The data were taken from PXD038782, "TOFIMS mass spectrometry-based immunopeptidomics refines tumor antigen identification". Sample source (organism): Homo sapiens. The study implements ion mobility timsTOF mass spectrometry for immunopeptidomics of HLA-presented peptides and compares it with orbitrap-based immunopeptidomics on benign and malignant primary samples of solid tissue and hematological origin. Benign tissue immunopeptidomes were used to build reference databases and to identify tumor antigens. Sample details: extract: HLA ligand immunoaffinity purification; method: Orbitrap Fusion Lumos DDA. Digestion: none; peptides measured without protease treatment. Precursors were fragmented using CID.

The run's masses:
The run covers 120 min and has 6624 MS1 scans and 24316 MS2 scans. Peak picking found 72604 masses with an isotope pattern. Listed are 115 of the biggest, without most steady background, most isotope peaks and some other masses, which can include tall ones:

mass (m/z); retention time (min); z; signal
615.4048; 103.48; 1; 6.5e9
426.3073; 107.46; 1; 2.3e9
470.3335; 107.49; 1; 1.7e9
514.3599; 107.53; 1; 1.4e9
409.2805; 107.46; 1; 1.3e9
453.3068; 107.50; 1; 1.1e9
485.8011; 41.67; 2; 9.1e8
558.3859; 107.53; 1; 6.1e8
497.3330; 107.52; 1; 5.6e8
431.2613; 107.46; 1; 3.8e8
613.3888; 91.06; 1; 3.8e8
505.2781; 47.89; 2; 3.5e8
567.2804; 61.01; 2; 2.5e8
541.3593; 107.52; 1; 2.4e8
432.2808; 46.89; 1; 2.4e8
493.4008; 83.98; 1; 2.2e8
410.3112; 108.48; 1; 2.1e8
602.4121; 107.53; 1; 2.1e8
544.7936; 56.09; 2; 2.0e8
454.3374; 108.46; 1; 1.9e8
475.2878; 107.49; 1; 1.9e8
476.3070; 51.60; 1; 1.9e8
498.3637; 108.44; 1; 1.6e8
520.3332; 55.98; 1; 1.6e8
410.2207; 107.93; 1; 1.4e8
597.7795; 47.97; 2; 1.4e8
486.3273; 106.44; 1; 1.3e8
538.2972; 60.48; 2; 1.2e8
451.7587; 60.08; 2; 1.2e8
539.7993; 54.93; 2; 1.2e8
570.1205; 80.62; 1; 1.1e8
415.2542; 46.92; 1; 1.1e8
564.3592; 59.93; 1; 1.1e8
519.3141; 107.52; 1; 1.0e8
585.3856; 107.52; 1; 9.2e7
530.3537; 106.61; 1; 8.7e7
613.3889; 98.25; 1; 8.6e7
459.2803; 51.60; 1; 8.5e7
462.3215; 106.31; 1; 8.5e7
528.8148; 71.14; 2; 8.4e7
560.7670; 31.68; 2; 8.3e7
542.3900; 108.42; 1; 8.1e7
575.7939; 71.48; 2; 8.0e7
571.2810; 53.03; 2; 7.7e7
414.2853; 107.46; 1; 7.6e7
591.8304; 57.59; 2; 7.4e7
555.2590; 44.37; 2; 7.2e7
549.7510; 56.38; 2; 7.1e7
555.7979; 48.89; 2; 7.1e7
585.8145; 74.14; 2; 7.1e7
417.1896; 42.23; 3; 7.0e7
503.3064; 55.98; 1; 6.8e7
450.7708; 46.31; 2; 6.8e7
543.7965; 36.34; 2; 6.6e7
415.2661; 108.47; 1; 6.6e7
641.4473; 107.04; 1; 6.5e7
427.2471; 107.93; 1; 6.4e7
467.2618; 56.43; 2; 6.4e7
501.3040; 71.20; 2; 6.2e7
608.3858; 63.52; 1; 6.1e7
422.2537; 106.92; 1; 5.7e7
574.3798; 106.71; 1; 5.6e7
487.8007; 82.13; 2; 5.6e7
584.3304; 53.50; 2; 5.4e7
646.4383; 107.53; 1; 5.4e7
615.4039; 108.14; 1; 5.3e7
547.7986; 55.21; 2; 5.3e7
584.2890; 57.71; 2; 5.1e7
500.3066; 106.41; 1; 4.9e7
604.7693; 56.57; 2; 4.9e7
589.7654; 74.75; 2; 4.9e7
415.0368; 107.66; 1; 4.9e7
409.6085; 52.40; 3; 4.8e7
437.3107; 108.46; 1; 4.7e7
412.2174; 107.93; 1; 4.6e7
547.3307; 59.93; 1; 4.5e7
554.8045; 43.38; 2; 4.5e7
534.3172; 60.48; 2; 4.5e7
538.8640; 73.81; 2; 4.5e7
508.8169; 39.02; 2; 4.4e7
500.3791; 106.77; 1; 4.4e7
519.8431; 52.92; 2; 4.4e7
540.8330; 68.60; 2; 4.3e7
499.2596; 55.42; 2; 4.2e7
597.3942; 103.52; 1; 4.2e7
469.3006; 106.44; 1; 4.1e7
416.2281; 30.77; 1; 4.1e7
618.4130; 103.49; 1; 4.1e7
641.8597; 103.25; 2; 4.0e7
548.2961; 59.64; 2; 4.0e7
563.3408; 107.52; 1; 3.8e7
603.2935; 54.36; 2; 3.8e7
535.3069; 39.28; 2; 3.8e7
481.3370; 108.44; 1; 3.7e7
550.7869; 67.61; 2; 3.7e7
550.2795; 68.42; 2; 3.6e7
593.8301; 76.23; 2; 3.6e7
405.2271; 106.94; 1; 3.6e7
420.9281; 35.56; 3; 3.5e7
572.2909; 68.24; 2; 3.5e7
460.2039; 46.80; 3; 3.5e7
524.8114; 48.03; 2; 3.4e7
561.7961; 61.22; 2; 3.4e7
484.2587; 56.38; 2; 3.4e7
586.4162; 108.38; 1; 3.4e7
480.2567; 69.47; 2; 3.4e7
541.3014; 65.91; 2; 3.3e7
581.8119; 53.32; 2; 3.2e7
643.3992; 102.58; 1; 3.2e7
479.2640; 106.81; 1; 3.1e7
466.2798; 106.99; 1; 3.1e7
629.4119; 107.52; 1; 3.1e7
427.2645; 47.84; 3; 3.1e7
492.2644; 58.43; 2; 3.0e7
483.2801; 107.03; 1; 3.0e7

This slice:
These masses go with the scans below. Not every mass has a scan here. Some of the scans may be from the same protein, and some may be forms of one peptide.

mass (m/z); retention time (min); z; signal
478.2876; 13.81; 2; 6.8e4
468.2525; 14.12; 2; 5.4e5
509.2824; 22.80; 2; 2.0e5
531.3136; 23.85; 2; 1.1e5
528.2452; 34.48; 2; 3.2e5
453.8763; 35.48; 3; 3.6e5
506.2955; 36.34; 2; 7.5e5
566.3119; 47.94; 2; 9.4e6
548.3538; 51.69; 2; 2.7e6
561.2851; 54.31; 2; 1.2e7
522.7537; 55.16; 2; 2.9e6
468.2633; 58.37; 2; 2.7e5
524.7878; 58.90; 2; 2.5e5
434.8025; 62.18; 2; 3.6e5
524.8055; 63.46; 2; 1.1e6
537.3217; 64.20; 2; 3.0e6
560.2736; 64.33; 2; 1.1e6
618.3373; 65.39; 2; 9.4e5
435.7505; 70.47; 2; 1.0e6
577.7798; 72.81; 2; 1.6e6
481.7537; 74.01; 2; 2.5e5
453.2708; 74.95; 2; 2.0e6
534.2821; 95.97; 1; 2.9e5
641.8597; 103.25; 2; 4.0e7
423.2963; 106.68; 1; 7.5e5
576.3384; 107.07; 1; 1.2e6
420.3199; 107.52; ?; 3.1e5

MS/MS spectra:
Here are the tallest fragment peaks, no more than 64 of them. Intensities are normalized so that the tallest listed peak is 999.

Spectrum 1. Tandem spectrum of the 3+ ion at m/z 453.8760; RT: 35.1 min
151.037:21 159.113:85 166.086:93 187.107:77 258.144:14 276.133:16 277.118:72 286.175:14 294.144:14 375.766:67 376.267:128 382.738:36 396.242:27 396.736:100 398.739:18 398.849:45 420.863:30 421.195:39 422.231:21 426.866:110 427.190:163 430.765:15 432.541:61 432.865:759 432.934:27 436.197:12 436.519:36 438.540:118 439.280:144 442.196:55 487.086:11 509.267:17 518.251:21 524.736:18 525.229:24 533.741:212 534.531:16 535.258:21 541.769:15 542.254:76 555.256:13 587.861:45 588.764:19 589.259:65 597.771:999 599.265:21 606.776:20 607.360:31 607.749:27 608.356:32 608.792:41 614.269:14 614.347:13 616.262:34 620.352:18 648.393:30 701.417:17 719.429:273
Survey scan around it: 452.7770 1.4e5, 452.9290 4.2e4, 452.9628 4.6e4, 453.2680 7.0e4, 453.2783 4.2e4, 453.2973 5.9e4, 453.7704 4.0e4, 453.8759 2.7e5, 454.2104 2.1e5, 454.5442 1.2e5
Annotated peaks: 166.086: y1; 294.144: y2; 616.262: y10++; 533.741: b9++; 597.771: b10++; 276.133: y2-H2O; 277.118: y2-NH3; 607.749: y10-NH3++; 524.736: b9-H2O++; 525.229: b9-NH3++; 588.764: b10-H2O++; 589.259: b10-NH3++; 432.541: precursor-CH4SO+++
Peptide: KFFTSHNGM(+15.99)QF
Match confidence: strong
From: Fibrinogen gamma chain (FGG, P02679)

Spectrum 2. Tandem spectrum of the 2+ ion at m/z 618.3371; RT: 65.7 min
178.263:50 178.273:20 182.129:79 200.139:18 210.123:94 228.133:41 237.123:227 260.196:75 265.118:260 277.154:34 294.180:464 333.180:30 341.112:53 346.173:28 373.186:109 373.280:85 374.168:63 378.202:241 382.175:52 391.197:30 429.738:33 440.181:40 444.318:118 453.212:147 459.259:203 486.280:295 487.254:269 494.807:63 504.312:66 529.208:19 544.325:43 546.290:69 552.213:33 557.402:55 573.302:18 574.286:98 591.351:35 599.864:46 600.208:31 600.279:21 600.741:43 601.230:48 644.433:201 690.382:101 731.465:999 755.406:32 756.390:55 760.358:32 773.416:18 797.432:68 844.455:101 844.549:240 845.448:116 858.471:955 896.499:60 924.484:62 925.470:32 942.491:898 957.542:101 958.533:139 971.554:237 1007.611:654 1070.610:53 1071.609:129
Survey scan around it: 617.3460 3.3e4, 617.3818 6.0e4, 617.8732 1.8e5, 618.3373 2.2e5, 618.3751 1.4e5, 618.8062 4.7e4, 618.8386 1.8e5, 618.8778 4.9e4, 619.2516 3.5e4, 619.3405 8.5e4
Annotated peaks: 294.180: y2; 690.382: y6; 858.471: y8; 429.738: y8++; 971.554: y9; 486.280: y9++; 265.118: b2; 378.202: b3; 546.290: b5; 942.491: b9; 277.154: y2-NH3; 924.484: b9-H2O; 237.123: a2
Peptide: TYLPAPEGLKF
Match confidence: strong
From: Tenascin (TNC, P24821)
Probably mixed in: QVYISSLALLK (2+), giving 228.133: b2; 260.196: y2; 373.280: y3; 391.197: b3; 444.318: y4; 557.402: y5; 644.433: y6; 731.465: y7; 844.549: y8; 1007.611: y9

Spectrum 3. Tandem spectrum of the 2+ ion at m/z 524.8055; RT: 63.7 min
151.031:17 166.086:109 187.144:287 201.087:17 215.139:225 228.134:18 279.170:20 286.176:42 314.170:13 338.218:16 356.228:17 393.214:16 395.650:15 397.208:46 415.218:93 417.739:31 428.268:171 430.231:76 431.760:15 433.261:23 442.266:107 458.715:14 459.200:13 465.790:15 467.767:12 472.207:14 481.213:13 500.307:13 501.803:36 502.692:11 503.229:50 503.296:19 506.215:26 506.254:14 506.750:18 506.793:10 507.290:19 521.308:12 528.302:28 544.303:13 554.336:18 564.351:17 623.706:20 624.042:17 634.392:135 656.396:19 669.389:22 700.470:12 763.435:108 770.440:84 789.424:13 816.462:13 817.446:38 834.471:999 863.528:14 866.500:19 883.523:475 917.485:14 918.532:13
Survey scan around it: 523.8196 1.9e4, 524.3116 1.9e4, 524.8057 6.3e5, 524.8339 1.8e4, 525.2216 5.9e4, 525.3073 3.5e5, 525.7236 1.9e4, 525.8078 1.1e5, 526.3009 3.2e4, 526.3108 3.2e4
Annotated peaks: 166.086: y1; 279.170: y2; 393.214: y3; 521.308: y4; 634.392: y5; 763.435: y6; 834.471: y7; 417.739: y7++; 215.139: b2; 286.176: b3; 415.218: b4; 528.302: b5; 656.396: b6; 770.440: b7; 883.523: b8; 442.266: b8++; 503.296: y4-H2O; 816.462: y7-H2O; 817.446: y7-NH3; 397.208: b4-H2O; 866.500: b8-NH3; 433.261: b8-H2O++; 187.144: a2; 500.307: a5; 201.087: int AE; 228.134: int NL; 314.170: int IAE; 356.228: int IKN
Peptide: TIAEIKNLF
Match confidence: very strong
From: Very-long-chain enoyl-CoA reductase (TECR, Q9NZ01)

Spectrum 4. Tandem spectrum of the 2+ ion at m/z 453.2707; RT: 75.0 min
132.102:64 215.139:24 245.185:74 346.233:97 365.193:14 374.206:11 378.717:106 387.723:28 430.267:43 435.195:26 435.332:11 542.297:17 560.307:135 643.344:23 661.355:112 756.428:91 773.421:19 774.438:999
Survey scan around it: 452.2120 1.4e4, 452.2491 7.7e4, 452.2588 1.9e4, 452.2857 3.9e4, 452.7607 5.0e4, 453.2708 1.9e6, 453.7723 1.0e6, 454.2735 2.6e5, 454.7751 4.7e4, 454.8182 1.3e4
Annotated peaks: 132.102: y1; 245.185: y2; 346.233: y3; 374.206: b3; 560.307: b5; 661.355: b6; 774.438: b7; 542.297: b5-H2O; 643.344: b6-H2O; 756.428: b7-H2O; 215.139: int TL
Peptide: LPYSVTLI
Match confidence: strong
From: LIM domain kinase 2 (LIMK2, P53671)

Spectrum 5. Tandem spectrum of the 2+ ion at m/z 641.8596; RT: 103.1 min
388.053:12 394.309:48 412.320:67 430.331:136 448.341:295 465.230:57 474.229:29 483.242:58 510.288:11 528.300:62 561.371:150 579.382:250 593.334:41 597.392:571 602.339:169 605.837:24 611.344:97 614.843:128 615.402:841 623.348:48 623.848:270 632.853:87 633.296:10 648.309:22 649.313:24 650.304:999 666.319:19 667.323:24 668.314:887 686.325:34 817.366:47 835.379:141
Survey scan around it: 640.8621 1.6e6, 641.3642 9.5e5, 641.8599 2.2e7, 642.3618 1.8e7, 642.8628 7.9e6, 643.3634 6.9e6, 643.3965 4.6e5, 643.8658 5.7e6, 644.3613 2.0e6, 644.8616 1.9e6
Annotated peaks: no ion series assigned
Peptide: unassigned

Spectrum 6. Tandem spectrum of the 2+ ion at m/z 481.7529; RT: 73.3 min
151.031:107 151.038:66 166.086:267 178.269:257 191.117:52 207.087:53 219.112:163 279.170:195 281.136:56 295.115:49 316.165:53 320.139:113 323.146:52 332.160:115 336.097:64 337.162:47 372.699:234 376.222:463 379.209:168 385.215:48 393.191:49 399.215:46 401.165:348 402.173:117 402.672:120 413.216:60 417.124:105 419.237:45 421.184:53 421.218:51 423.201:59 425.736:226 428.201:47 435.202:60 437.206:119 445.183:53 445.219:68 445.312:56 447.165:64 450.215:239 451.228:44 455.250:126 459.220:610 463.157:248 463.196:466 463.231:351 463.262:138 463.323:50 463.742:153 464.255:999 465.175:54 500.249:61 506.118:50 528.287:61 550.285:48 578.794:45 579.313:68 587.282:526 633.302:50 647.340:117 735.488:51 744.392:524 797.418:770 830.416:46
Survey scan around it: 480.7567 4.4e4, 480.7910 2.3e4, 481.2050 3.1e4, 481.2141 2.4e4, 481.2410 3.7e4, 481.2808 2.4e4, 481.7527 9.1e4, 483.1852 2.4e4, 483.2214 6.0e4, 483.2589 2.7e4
Annotated peaks: 166.086: y1; 279.170: y2; 376.222: y3; 550.285: y5; 647.340: y6; 744.392: y7; 219.112: b2; 316.165: b3; 413.216: b4; 500.249: b5; 587.282: b6; 797.418: b8; 191.117: a2; 579.313: int PPSSPL
Peptide: AFPPSSPLF
Match confidence: very strong
From: AF4/FMR2 family member 4 (AFF4, Q9UHB7)

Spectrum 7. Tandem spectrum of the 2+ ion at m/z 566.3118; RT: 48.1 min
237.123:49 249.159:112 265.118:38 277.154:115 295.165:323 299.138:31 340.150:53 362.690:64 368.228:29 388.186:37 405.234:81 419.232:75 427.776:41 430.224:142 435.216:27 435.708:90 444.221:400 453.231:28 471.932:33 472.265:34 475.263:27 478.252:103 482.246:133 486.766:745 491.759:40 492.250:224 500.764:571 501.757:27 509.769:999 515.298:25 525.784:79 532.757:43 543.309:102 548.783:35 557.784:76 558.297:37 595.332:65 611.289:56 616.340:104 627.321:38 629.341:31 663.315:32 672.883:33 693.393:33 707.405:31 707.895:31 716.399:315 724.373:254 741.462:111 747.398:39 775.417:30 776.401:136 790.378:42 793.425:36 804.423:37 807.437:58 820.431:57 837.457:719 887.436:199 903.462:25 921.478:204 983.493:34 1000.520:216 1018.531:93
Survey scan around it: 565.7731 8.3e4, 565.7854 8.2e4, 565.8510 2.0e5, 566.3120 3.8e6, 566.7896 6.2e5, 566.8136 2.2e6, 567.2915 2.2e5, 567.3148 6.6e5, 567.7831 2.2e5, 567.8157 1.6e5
Annotated peaks: 295.165: y2; 693.393: y5; 807.437: y6; 921.478: y7; 1018.531: y8; 509.769: y8++; 595.332: b5; 724.373: b6; 362.690: b6++; 837.457: b7; 419.232: b7++; 1000.520: b8; 500.764: b8++; 277.154: y2-H2O; 903.462: y7-H2O; 820.431: b7-NH3; 983.493: b8-NH3; 491.759: b8-H2O++; 492.250: b8-NH3++; 482.246: int PNNR; 611.289: int PNNRE
Peptide: LPNNRELYI
Match confidence: very strong
From: Eukaryotic initiation factor 4A-III (EIF4A3, P38919)

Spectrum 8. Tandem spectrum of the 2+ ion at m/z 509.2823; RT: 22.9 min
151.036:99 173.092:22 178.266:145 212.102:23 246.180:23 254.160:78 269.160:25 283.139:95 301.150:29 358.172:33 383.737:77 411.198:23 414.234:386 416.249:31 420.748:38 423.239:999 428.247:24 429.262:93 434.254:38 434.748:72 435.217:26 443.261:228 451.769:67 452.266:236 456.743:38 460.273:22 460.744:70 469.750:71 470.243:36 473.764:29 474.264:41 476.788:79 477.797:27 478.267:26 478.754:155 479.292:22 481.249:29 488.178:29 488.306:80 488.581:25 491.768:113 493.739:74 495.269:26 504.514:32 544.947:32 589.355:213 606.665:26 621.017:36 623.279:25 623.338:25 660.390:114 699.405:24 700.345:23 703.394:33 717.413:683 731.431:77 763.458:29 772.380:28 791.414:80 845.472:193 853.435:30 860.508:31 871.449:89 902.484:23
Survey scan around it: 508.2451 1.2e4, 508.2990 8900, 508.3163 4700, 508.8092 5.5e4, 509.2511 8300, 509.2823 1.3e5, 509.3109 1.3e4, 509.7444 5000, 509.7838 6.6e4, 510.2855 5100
Annotated peaks: 246.180: y2; 488.306: y4; 589.355: y5; 660.390: y6; 717.413: y7; 845.472: y8; 423.239: y8++; 473.764: y9++; 173.092: b2; 301.150: b3; 358.172: b4; 772.380: b8; 871.449: b9; 699.405: y7-H2O; 414.234: y8-H2O++; 283.139: b3-H2O; 411.198: b5-H2O; 853.435: b9-H2O
Peptide: ATQGATEIVK
Match confidence: very strong
From: Transient receptor potential cation channel subfamily A member 1 (TRPA1, O75762)

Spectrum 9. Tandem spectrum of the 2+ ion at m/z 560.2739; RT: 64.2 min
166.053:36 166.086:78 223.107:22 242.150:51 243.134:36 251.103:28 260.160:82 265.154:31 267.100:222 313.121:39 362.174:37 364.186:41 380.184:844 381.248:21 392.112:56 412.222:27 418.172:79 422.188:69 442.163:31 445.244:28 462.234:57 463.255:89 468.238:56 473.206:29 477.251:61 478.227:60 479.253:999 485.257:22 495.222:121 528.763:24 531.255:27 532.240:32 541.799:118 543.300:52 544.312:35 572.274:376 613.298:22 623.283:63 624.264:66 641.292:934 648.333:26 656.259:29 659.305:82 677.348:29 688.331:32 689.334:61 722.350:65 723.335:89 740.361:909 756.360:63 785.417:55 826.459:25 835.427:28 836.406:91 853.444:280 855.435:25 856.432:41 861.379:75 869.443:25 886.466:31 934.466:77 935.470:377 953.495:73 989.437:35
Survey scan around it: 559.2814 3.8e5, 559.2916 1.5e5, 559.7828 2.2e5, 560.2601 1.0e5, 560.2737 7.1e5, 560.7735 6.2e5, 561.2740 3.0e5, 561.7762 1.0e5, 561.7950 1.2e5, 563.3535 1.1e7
Annotated peaks: 166.053: y1; 267.100: y2; 380.184: y3; 479.253: y4; 756.360: y6; 869.443: y7; 251.103: b2; 364.186: b3; 478.227: b4; 641.292: b5; 740.361: b6; 853.444: b7; 362.174: y3-H2O; 623.283: b5-H2O; 624.264: b5-NH3; 722.350: b6-H2O; 723.335: b6-NH3; 835.427: b7-H2O; 223.107: a2; 613.298: a5
Peptide: SYINYVITM(+15.99)
Match confidence: very strong
From: Neurobeachin-like protein 1 (NBEAL1, Q6ZS30)

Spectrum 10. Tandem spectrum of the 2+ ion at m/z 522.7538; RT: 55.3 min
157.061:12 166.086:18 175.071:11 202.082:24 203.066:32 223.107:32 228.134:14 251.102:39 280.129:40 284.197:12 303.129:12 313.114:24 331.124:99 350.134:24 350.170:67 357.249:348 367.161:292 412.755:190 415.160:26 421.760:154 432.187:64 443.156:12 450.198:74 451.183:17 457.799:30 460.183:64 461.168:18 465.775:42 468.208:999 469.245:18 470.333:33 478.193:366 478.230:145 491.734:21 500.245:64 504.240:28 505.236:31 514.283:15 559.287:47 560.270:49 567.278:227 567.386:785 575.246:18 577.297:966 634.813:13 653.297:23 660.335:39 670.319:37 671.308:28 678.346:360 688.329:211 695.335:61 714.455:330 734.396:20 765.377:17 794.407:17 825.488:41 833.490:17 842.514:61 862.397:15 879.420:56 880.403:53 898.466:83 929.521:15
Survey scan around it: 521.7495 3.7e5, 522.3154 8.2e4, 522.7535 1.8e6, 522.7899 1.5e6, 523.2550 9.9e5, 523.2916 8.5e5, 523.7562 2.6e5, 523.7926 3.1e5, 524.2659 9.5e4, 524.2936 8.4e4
Annotated peaks: 166.086: y1; 280.129: y2; 367.161: y3; 468.208: y4; 567.278: y5; 695.335: y6; 794.407: y7; 251.102: b2; 350.170: b3; 478.230: b4; 577.297: b5; 678.346: b6; 765.377: b7; 879.420: b8; 350.134: y3-NH3; 450.198: y4-H2O; 451.183: y4-NH3; 559.287: b5-H2O; 560.270: b5-NH3; 660.335: b6-H2O; 862.397: b8-NH3; 223.107: a2; 202.082: int SN; 228.134: int VQ; 303.129: int TSN
Peptide: SYVQVTSNF
Match confidence: very strong
From: AF4/FMR2 family member 4 (AFF4, Q9UHB7)
Probably mixed in: SDQFPLPLK (2+), giving 203.066: b2; 331.124: b3; 357.249: y3; 470.333: y4; 478.193: b4; 567.386: y5; 575.246: b5; 688.329: b6; 714.455: y6; 842.514: y7; 898.466: b8

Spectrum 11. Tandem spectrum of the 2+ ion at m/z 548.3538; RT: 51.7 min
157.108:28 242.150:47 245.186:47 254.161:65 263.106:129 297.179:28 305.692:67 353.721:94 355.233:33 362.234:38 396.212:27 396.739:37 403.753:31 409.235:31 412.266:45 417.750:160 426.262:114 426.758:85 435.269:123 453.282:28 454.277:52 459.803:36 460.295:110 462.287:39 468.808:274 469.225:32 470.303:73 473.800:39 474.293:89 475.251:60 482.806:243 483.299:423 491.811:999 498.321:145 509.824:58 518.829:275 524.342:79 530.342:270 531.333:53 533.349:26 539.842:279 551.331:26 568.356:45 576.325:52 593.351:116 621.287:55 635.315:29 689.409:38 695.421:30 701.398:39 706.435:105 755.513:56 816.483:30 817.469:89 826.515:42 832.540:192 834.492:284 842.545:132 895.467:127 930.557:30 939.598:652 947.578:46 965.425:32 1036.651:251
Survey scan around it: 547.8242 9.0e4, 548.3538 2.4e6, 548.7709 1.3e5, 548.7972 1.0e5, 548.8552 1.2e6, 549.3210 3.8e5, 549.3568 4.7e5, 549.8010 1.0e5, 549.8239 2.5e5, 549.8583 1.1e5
Annotated peaks: 245.186: y2; 755.513: y6; 842.545: y7; 939.598: y8; 470.303: y8++; 254.161: b2; 454.277: b4; 305.692: b5++; 362.234: b6++; 426.262: b7++; 482.806: b8++; 355.233: y3-H2O; 593.351: b5-NH3; 297.179: b5-NH3++; 706.435: b6-NH3; 353.721: b6-NH3++; 834.492: b7-NH3; 417.750: b7-NH3++; 947.578: b8-NH3; 473.800: b8-H2O++; 474.293: b8-NH3++; 539.842: precursor-NH3++; 695.421: int PSLRLQ
Peptide: RPSLRLQLL
Match confidence: very strong
From: Eukaryotic translation initiation factor 3 subunit M (EIF3M, Q7L2H7)

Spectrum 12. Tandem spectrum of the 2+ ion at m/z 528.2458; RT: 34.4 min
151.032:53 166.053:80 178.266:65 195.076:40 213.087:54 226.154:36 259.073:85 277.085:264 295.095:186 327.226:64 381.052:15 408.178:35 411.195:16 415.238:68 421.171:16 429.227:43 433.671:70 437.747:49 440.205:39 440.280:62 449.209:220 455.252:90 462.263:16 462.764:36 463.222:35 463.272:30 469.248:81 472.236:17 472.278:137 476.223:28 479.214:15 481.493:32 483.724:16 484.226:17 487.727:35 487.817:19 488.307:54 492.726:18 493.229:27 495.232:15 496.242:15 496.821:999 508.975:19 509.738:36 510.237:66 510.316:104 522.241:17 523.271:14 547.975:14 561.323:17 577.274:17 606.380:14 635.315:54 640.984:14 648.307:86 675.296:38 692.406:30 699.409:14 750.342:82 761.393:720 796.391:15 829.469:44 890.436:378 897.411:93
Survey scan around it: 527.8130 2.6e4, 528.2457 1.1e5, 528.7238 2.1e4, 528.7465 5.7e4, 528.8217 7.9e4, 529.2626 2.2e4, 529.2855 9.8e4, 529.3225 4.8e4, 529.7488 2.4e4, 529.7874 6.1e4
Annotated peaks: 166.053: y1; 295.095: y2; 408.178: y3; 479.214: y4; 635.315: y5; 750.342: y6; 897.411: y7; 449.209: y7++; 492.726: y8++; 421.171: b4; 577.274: b5; 648.307: b6; 761.393: b7; 890.436: b8; 277.085: y2-H2O; 440.205: y7-H2O++; 483.724: y8-H2O++; 496.242: precursor-CH4SO++; 484.226: y8-H2O++ iso1
Peptide: ASFDRAIEM(+15.99)
Match confidence: very strong
From: Heterogeneous nuclear ribonucleoprotein M (HNRNPM, P52272)

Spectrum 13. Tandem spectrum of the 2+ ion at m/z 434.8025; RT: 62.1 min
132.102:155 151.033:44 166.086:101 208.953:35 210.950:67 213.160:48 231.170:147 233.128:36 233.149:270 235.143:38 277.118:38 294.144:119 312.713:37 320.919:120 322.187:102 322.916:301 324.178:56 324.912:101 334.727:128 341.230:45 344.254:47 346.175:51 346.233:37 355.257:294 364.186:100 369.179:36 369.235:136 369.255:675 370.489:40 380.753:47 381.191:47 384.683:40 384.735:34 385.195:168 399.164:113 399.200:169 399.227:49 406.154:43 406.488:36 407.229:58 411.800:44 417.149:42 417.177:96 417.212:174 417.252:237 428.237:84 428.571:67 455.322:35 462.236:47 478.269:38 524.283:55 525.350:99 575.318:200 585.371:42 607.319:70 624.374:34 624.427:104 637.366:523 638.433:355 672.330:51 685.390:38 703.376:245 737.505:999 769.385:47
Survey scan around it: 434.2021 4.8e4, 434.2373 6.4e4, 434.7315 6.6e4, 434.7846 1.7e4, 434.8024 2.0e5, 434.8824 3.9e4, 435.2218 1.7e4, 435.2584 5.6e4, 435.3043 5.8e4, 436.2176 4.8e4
Annotated peaks: 132.102: y1; 231.170: y2; 344.254: y3; 341.230: b3; 525.350: b5; 638.433: b6; 737.505: b7; 369.255: b7++; 213.160: y2-H2O
Peptide: LRALALVL
Match confidence: very weak
Other contenders: LARLALVI (very weak); LARLALVL (very weak)

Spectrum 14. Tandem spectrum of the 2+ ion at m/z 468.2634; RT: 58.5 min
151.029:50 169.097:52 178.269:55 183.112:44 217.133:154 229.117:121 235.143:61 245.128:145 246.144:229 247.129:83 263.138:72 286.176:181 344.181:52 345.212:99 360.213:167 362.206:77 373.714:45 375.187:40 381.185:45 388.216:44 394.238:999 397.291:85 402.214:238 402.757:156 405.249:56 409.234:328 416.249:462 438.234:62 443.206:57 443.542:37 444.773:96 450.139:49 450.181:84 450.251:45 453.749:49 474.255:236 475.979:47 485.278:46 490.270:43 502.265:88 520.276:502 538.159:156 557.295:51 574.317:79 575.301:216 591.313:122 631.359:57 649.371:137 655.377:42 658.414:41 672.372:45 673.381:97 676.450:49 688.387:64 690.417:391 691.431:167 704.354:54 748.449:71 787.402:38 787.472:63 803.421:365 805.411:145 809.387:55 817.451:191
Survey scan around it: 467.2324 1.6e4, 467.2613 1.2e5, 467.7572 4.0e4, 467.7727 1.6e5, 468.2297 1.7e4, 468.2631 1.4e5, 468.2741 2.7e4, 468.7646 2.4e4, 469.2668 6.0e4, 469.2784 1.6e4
Annotated peaks: 246.144: y2; 345.212: y3; 416.249: y4; 574.317: y6; 673.381: y7; 263.138: b2; 362.206: b3; 520.276: b5; 591.313: b6; 229.117: y2-NH3; 557.295: y6-NH3; 655.377: y7-H2O; 245.128: b2-H2O; 502.265: b5-H2O; 672.372: b7-H2O; 787.402: b8-NH3; 235.143: a2
Peptide: VYVGTAVNL
Match confidence: strong
Other contenders: YVVTQVIN (very weak)
From: Mediator of RNA polymerase II transcription subunit 13 (MED13, Q9UHV7)
Probably mixed in: FPYKIPAV (2+), giving 286.176: y3; 649.371: b5; 690.417: y6; 787.472: y7

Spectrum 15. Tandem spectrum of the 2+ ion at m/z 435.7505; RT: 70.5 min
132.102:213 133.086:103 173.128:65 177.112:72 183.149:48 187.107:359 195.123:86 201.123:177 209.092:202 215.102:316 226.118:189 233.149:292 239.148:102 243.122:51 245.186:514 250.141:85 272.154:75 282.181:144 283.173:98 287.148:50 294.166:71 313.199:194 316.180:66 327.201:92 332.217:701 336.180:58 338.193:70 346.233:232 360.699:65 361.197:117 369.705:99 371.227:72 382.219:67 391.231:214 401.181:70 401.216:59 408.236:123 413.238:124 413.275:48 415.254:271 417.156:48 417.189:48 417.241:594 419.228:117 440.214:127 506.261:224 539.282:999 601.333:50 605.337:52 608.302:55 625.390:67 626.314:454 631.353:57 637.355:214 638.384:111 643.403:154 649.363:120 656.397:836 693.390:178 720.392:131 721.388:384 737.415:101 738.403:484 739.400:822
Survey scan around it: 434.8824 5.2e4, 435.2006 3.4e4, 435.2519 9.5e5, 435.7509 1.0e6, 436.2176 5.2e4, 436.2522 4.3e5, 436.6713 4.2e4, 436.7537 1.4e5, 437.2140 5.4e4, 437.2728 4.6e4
Annotated peaks: 132.102: y1; 245.186: y2; 332.217: y3; 656.397: y6; 215.102: b2; 440.214: b4; 539.282: b5; 626.314: b6; 739.400: b7; 413.275: y4-H2O; 638.384: y6-H2O; 608.302: b6-H2O; 721.388: b7-H2O; 187.107: a2; 173.128: int SL-CO; 201.123: int SL; 226.118: int PQ
Peptide: DVPQVSLI
Match confidence: strong
From: Eukaryotic initiation factor 4A-III (EIF4A3, P38919)

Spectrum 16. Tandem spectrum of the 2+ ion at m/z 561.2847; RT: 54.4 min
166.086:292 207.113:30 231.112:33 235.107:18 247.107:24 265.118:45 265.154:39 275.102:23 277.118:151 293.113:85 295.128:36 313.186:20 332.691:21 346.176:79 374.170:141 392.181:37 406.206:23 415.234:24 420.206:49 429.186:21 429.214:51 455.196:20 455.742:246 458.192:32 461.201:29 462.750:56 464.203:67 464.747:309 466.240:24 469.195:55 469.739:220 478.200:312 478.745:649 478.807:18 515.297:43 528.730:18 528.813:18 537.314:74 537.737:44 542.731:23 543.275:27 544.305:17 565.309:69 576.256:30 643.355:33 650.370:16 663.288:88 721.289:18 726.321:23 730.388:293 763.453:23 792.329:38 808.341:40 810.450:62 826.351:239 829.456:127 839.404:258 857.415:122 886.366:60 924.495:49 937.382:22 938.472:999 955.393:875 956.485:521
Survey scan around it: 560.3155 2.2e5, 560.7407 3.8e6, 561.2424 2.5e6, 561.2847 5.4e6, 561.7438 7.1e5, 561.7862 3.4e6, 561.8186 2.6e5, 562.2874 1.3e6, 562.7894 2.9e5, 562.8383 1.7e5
Annotated peaks: 166.086: y1; 265.154: y2; 515.297: y4; 643.355: y5; 730.388: y6; 829.456: y7; 415.234: y7++; 293.113: b2; 392.181: b3; 857.415: b7; 429.214: b7++; 956.485: b8; 478.745: b8++; 275.102: b2-H2O; 374.170: b3-H2O; 461.201: b4-H2O; 726.321: b6-H2O; 839.404: b7-H2O; 420.206: b7-H2O++; 938.472: b8-H2O; 469.739: b8-H2O++; 265.118: a2; 466.240: int SQHL
Peptide: EYVSQHLVF
Match confidence: very strong
From: Striatin-interacting protein 2 (STRIP2, Q9ULQ0)

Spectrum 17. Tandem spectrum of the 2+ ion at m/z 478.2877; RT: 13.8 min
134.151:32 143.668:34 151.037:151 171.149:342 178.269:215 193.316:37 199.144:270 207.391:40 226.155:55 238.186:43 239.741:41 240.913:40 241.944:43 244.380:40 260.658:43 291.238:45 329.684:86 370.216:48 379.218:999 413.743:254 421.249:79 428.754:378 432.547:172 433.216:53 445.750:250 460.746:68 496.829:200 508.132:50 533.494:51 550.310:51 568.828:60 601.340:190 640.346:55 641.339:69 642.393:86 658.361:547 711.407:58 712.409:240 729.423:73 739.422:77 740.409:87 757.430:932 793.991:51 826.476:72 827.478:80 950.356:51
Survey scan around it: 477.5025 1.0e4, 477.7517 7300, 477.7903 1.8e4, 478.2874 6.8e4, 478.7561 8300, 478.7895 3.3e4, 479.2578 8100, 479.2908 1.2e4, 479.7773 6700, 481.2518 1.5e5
Annotated peaks: 601.340: y5; 658.361: y6; 329.684: y6++; 757.430: y7; 379.218: y7++; 428.754: y8++; 199.144: b2; 712.409: b7; 226.155: y2-H2O; 640.346: y6-H2O; 641.339: y6-NH3; 739.422: y7-H2O; 740.409: y7-NH3; 370.216: y7-H2O++; 171.149: a2
Peptide: VVVGSRNPK
Match confidence: strong
From: Metalloreductase STEAP3 (STEAP3, Q658P3)

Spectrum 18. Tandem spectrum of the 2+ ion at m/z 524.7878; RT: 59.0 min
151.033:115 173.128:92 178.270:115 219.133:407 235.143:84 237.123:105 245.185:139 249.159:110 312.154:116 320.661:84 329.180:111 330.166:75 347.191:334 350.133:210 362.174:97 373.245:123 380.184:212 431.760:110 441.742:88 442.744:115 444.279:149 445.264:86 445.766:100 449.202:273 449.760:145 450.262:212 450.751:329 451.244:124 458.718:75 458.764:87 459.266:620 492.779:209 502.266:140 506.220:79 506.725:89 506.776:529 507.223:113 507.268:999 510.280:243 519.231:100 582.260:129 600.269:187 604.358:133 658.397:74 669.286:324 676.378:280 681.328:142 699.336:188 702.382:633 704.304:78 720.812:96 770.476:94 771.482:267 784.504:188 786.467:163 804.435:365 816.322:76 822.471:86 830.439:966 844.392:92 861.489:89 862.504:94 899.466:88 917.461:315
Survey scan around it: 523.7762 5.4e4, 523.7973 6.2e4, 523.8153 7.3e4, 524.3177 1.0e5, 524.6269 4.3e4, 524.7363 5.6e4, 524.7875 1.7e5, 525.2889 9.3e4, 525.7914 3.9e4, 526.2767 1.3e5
Annotated peaks: 219.133: y2; 347.191: y3; 502.266: b4; 702.382: b6; 830.439: b7; 329.180: y3-H2O; 330.166: y3-NH3; 899.466: b8-H2O
Peptide: YPLQTVQSI
Match confidence: very strong
From: Peroxisomal membrane protein PMP34 (SLC25A17, O43808)
Probably mixed in: DAYVGYM(+15.99)TI (2+), giving 350.133: b3; 380.184: y3; 449.202: b4; 506.220: b5; 600.269: y5; 669.286: b6; 699.336: y6; 816.322: b7

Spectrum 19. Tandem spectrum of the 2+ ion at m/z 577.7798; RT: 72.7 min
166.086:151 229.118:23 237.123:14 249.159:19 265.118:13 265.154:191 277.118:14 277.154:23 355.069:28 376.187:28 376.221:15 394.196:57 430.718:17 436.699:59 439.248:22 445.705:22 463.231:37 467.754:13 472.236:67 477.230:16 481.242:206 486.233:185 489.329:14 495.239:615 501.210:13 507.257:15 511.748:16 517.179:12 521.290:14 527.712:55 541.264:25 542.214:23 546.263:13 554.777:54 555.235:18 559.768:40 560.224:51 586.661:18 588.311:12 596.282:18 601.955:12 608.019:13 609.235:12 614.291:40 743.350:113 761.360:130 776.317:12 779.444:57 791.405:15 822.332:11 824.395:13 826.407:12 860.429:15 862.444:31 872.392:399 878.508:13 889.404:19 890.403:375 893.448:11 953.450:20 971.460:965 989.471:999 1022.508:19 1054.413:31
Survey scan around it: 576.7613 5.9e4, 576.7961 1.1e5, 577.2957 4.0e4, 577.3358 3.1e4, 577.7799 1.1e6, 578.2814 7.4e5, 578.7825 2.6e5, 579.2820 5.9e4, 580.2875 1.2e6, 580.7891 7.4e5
Annotated peaks: 166.086: y1; 265.154: y2; 394.196: y3; 541.264: y4; 791.405: y6; 862.444: y7; 501.210: b4; 614.291: b5; 761.360: b6; 890.403: b7; 445.705: b7++; 989.471: b8; 495.239: b8++; 376.187: y3-H2O; 596.282: b5-H2O; 743.350: b6-H2O; 872.392: b7-H2O; 436.699: b7-H2O++; 971.460: b8-H2O; 486.233: b8-H2O++; 265.118: a2; 229.118: int EV; 277.118: int FE
Peptide: EYAHLFEVF
Match confidence: very strong
From: Zinc finger protein 317 (ZNF317, Q96PQ6)

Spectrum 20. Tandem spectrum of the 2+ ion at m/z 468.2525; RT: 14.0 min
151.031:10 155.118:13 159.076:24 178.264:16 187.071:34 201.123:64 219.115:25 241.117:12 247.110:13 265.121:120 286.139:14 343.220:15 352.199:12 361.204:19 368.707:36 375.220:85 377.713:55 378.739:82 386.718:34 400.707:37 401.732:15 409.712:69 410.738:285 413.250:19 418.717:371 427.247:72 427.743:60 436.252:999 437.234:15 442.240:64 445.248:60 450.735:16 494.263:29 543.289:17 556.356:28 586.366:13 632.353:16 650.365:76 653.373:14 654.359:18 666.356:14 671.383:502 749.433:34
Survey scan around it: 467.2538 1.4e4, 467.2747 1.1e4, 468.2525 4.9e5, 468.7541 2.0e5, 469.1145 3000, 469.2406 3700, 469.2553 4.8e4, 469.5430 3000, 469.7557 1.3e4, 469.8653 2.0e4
Annotated peaks: 265.121: y2; 494.263: y4; 650.365: y5; 749.433: y6; 375.220: y6++; 410.738: y7++; 187.071: b2; 286.139: b3; 442.240: b4; 543.289: b5; 671.383: b6; 409.712: b7++; 201.123: y2-CH4SO; 247.110: y2-H2O; 586.366: y5-CH4SO; 632.353: y5-H2O; 343.220: y6-CH4SO++; 378.739: y7-CH4SO++; 401.732: y7-H2O++; 653.373: b6-H2O; 654.359: b6-NH3; 400.707: b7-H2O++; 159.076: a2; 436.252: precursor-CH4SO++
Peptide: DAVRTKM(+15.99)V
Match confidence: very strong
From: Eukaryotic translation initiation factor 3 subunit M (EIF3M, Q7L2H7)

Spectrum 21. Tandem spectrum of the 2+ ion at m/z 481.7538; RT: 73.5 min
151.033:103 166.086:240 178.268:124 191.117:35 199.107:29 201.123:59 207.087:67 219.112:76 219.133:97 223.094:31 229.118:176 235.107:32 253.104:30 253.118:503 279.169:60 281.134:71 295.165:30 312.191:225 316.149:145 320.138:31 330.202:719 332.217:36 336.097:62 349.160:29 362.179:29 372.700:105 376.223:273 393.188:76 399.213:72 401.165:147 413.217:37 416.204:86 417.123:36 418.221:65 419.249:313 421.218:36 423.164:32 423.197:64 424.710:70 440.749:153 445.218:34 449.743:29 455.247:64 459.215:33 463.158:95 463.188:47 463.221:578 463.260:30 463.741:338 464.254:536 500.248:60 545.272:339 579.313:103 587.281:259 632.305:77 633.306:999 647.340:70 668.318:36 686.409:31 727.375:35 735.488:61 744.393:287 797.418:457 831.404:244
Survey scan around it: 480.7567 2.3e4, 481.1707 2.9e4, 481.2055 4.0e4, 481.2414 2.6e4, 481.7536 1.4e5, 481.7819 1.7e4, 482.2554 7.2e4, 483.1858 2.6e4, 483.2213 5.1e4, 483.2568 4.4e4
The same precursor as scan 6 and at about the same time. Shared peaks include that scan's b5, b6, b8, y1, y2, y3, y6 and y7.
Annotated peaks: 166.086: y1; 279.169: y2; 376.223: y3; 463.260: y4; 647.340: y6; 744.393: y7; 219.112: b2; 413.217: b4; 500.248: b5; 587.281: b6; 797.418: b8; 191.117: a2
Peptide: AFPPSSPLF
Match confidence: very strong
From: AF4/FMR2 family member 4 (AFF4, Q9UHB7)
Probably mixed in: NYPGLSISL (2+), giving 219.133: y2; 332.217: y3; 419.249: y4; 545.272: b5; 632.305: b6; 686.409: y7

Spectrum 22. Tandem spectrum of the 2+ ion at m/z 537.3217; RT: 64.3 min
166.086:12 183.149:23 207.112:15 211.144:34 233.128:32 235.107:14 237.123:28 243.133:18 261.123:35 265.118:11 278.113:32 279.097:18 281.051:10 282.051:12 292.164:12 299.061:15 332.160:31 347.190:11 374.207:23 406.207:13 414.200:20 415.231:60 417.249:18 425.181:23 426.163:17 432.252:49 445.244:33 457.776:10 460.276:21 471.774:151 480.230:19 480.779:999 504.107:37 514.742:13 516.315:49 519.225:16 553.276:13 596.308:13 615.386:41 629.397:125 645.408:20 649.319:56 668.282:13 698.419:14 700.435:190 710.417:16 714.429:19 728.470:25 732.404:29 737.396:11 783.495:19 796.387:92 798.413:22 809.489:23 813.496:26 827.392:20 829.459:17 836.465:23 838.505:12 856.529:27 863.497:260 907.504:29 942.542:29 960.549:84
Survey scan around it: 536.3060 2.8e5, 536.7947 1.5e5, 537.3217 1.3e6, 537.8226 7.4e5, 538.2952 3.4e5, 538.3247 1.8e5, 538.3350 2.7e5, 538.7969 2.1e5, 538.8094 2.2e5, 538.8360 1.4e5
Annotated peaks: 516.315: y4; 629.397: y5; 700.435: y6; 863.497: y7; 432.252: y7++; 960.549: y8; 480.779: y8++; 211.144: b2; 374.207: b3; 445.244: b4; 714.429: b6; 813.496: b7; 942.542: b8; 471.774: b8++; 243.133: y2-H2O; 183.149: a2; 417.249: a4; 207.112: int YA-CO; 233.128: int PY-CO; 235.107: int YA; 261.123: int PY; 332.160: int PYA
Peptide: IPYALRVEL
Match confidence: very strong
From: Fibrinogen gamma chain (FGG, P02679)
Probably mixed in: KYPLLLQSI (2+), giving 292.164: b2; 347.190: y3; 460.276: y4; 615.386: b5; 728.470: b6; 783.495: y7; 856.529: b7

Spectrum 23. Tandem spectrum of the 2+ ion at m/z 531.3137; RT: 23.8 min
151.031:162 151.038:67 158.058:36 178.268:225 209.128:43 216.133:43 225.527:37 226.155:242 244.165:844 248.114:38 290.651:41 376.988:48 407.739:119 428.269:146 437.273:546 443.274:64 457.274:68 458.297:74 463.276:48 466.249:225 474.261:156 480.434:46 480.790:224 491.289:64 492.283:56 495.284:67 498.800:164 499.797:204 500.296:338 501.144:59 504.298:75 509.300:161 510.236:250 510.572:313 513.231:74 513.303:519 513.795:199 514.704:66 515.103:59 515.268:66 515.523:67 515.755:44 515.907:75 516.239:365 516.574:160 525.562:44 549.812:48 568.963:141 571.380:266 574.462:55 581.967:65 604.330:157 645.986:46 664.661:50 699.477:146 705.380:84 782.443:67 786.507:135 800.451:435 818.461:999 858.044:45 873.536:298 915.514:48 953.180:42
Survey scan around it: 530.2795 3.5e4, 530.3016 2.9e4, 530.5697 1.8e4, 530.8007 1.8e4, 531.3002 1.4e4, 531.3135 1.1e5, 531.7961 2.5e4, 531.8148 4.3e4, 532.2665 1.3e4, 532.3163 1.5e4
Annotated peaks: 244.165: y2; 458.297: y4; 571.380: y5; 699.477: y6; 786.507: y7; 873.536: y8; 437.273: y8++; 480.790: y9++; 604.330: b6; 705.380: b7; 818.461: b8; 915.514: b9; 226.155: y2-H2O; 428.269: y8-H2O++; 800.451: b8-H2O; 216.133: int SK
Peptide: TSSSKITIPK
Match confidence: very strong
From: Phospholipase A1 member A (PLA1A, Q53H76)

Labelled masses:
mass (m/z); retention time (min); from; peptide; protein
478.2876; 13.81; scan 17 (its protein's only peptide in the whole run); VVVGSRNPK; STEAP3 (rests on one peptide)
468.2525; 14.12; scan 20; DAVRTKM(+15.99)V; EIF3M
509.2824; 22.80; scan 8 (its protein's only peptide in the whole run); ATQGATEIVK; TRPA1 (rests on one peptide)
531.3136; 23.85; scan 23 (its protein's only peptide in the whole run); TSSSKITIPK; PLA1A (rests on one peptide)
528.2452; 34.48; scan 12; ASFDRAIEM(+15.99); HNRNPM
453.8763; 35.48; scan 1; KFFTSHNGM(+15.99)QF; FGG
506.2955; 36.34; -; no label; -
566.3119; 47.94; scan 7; LPNNRELYI; EIF4A3
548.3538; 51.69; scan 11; RPSLRLQLL; EIF3M
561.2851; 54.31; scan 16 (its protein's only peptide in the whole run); EYVSQHLVF; STRIP2 (rests on one peptide)
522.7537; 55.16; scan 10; SYVQVTSNF; AFF4
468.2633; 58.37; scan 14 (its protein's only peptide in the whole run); VYVGTAVNL; MED13 (rests on one peptide)
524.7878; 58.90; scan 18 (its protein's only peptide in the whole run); YPLQTVQSI; SLC25A17 (rests on one peptide)
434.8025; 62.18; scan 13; LRALALVL (only a guess); -
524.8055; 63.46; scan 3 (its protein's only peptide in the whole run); TIAEIKNLF; TECR (rests on one peptide)
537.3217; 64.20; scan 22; IPYALRVEL; FGG
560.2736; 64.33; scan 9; SYINYVITM(+15.99); NBEAL1
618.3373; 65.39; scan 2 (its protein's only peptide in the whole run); TYLPAPEGLKF; TNC (rests on one peptide)
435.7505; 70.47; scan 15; DVPQVSLI; EIF4A3
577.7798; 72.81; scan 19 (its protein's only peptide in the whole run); EYAHLFEVF; ZNF317 (rests on one peptide)
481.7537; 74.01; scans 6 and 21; AFPPSSPLF; AFF4
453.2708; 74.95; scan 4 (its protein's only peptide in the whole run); LPYSVTLI; LIMK2 (rests on one peptide)
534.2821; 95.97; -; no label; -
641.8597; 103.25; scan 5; no label; -
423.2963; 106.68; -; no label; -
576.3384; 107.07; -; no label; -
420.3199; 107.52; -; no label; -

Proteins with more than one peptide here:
- Scans 1 and 22: 2 peptides of Fibrinogen gamma chain (FGG, P02679). These scans cover residues 268-276 and 328-338 of its 453 residues.
- Scans 6, 10 and 21: 2 peptides of AF4/FMR2 family member 4 (AFF4, Q9UHB7). These scans cover residues 27-35 and 1095-1103 of its 1163 residues.
- Scans 7 and 15: 2 peptides of Eukaryotic initiation factor 4A-III (EIF4A3, P38919). These scans cover residues 342-349 and 354-362 of its 411 residues.
- Scans 11 and 20: 2 peptides of Eukaryotic translation initiation factor 3 subunit M (EIF3M, Q7L2H7). These scans cover residues 98-106 and 314-321 of its 374 residues.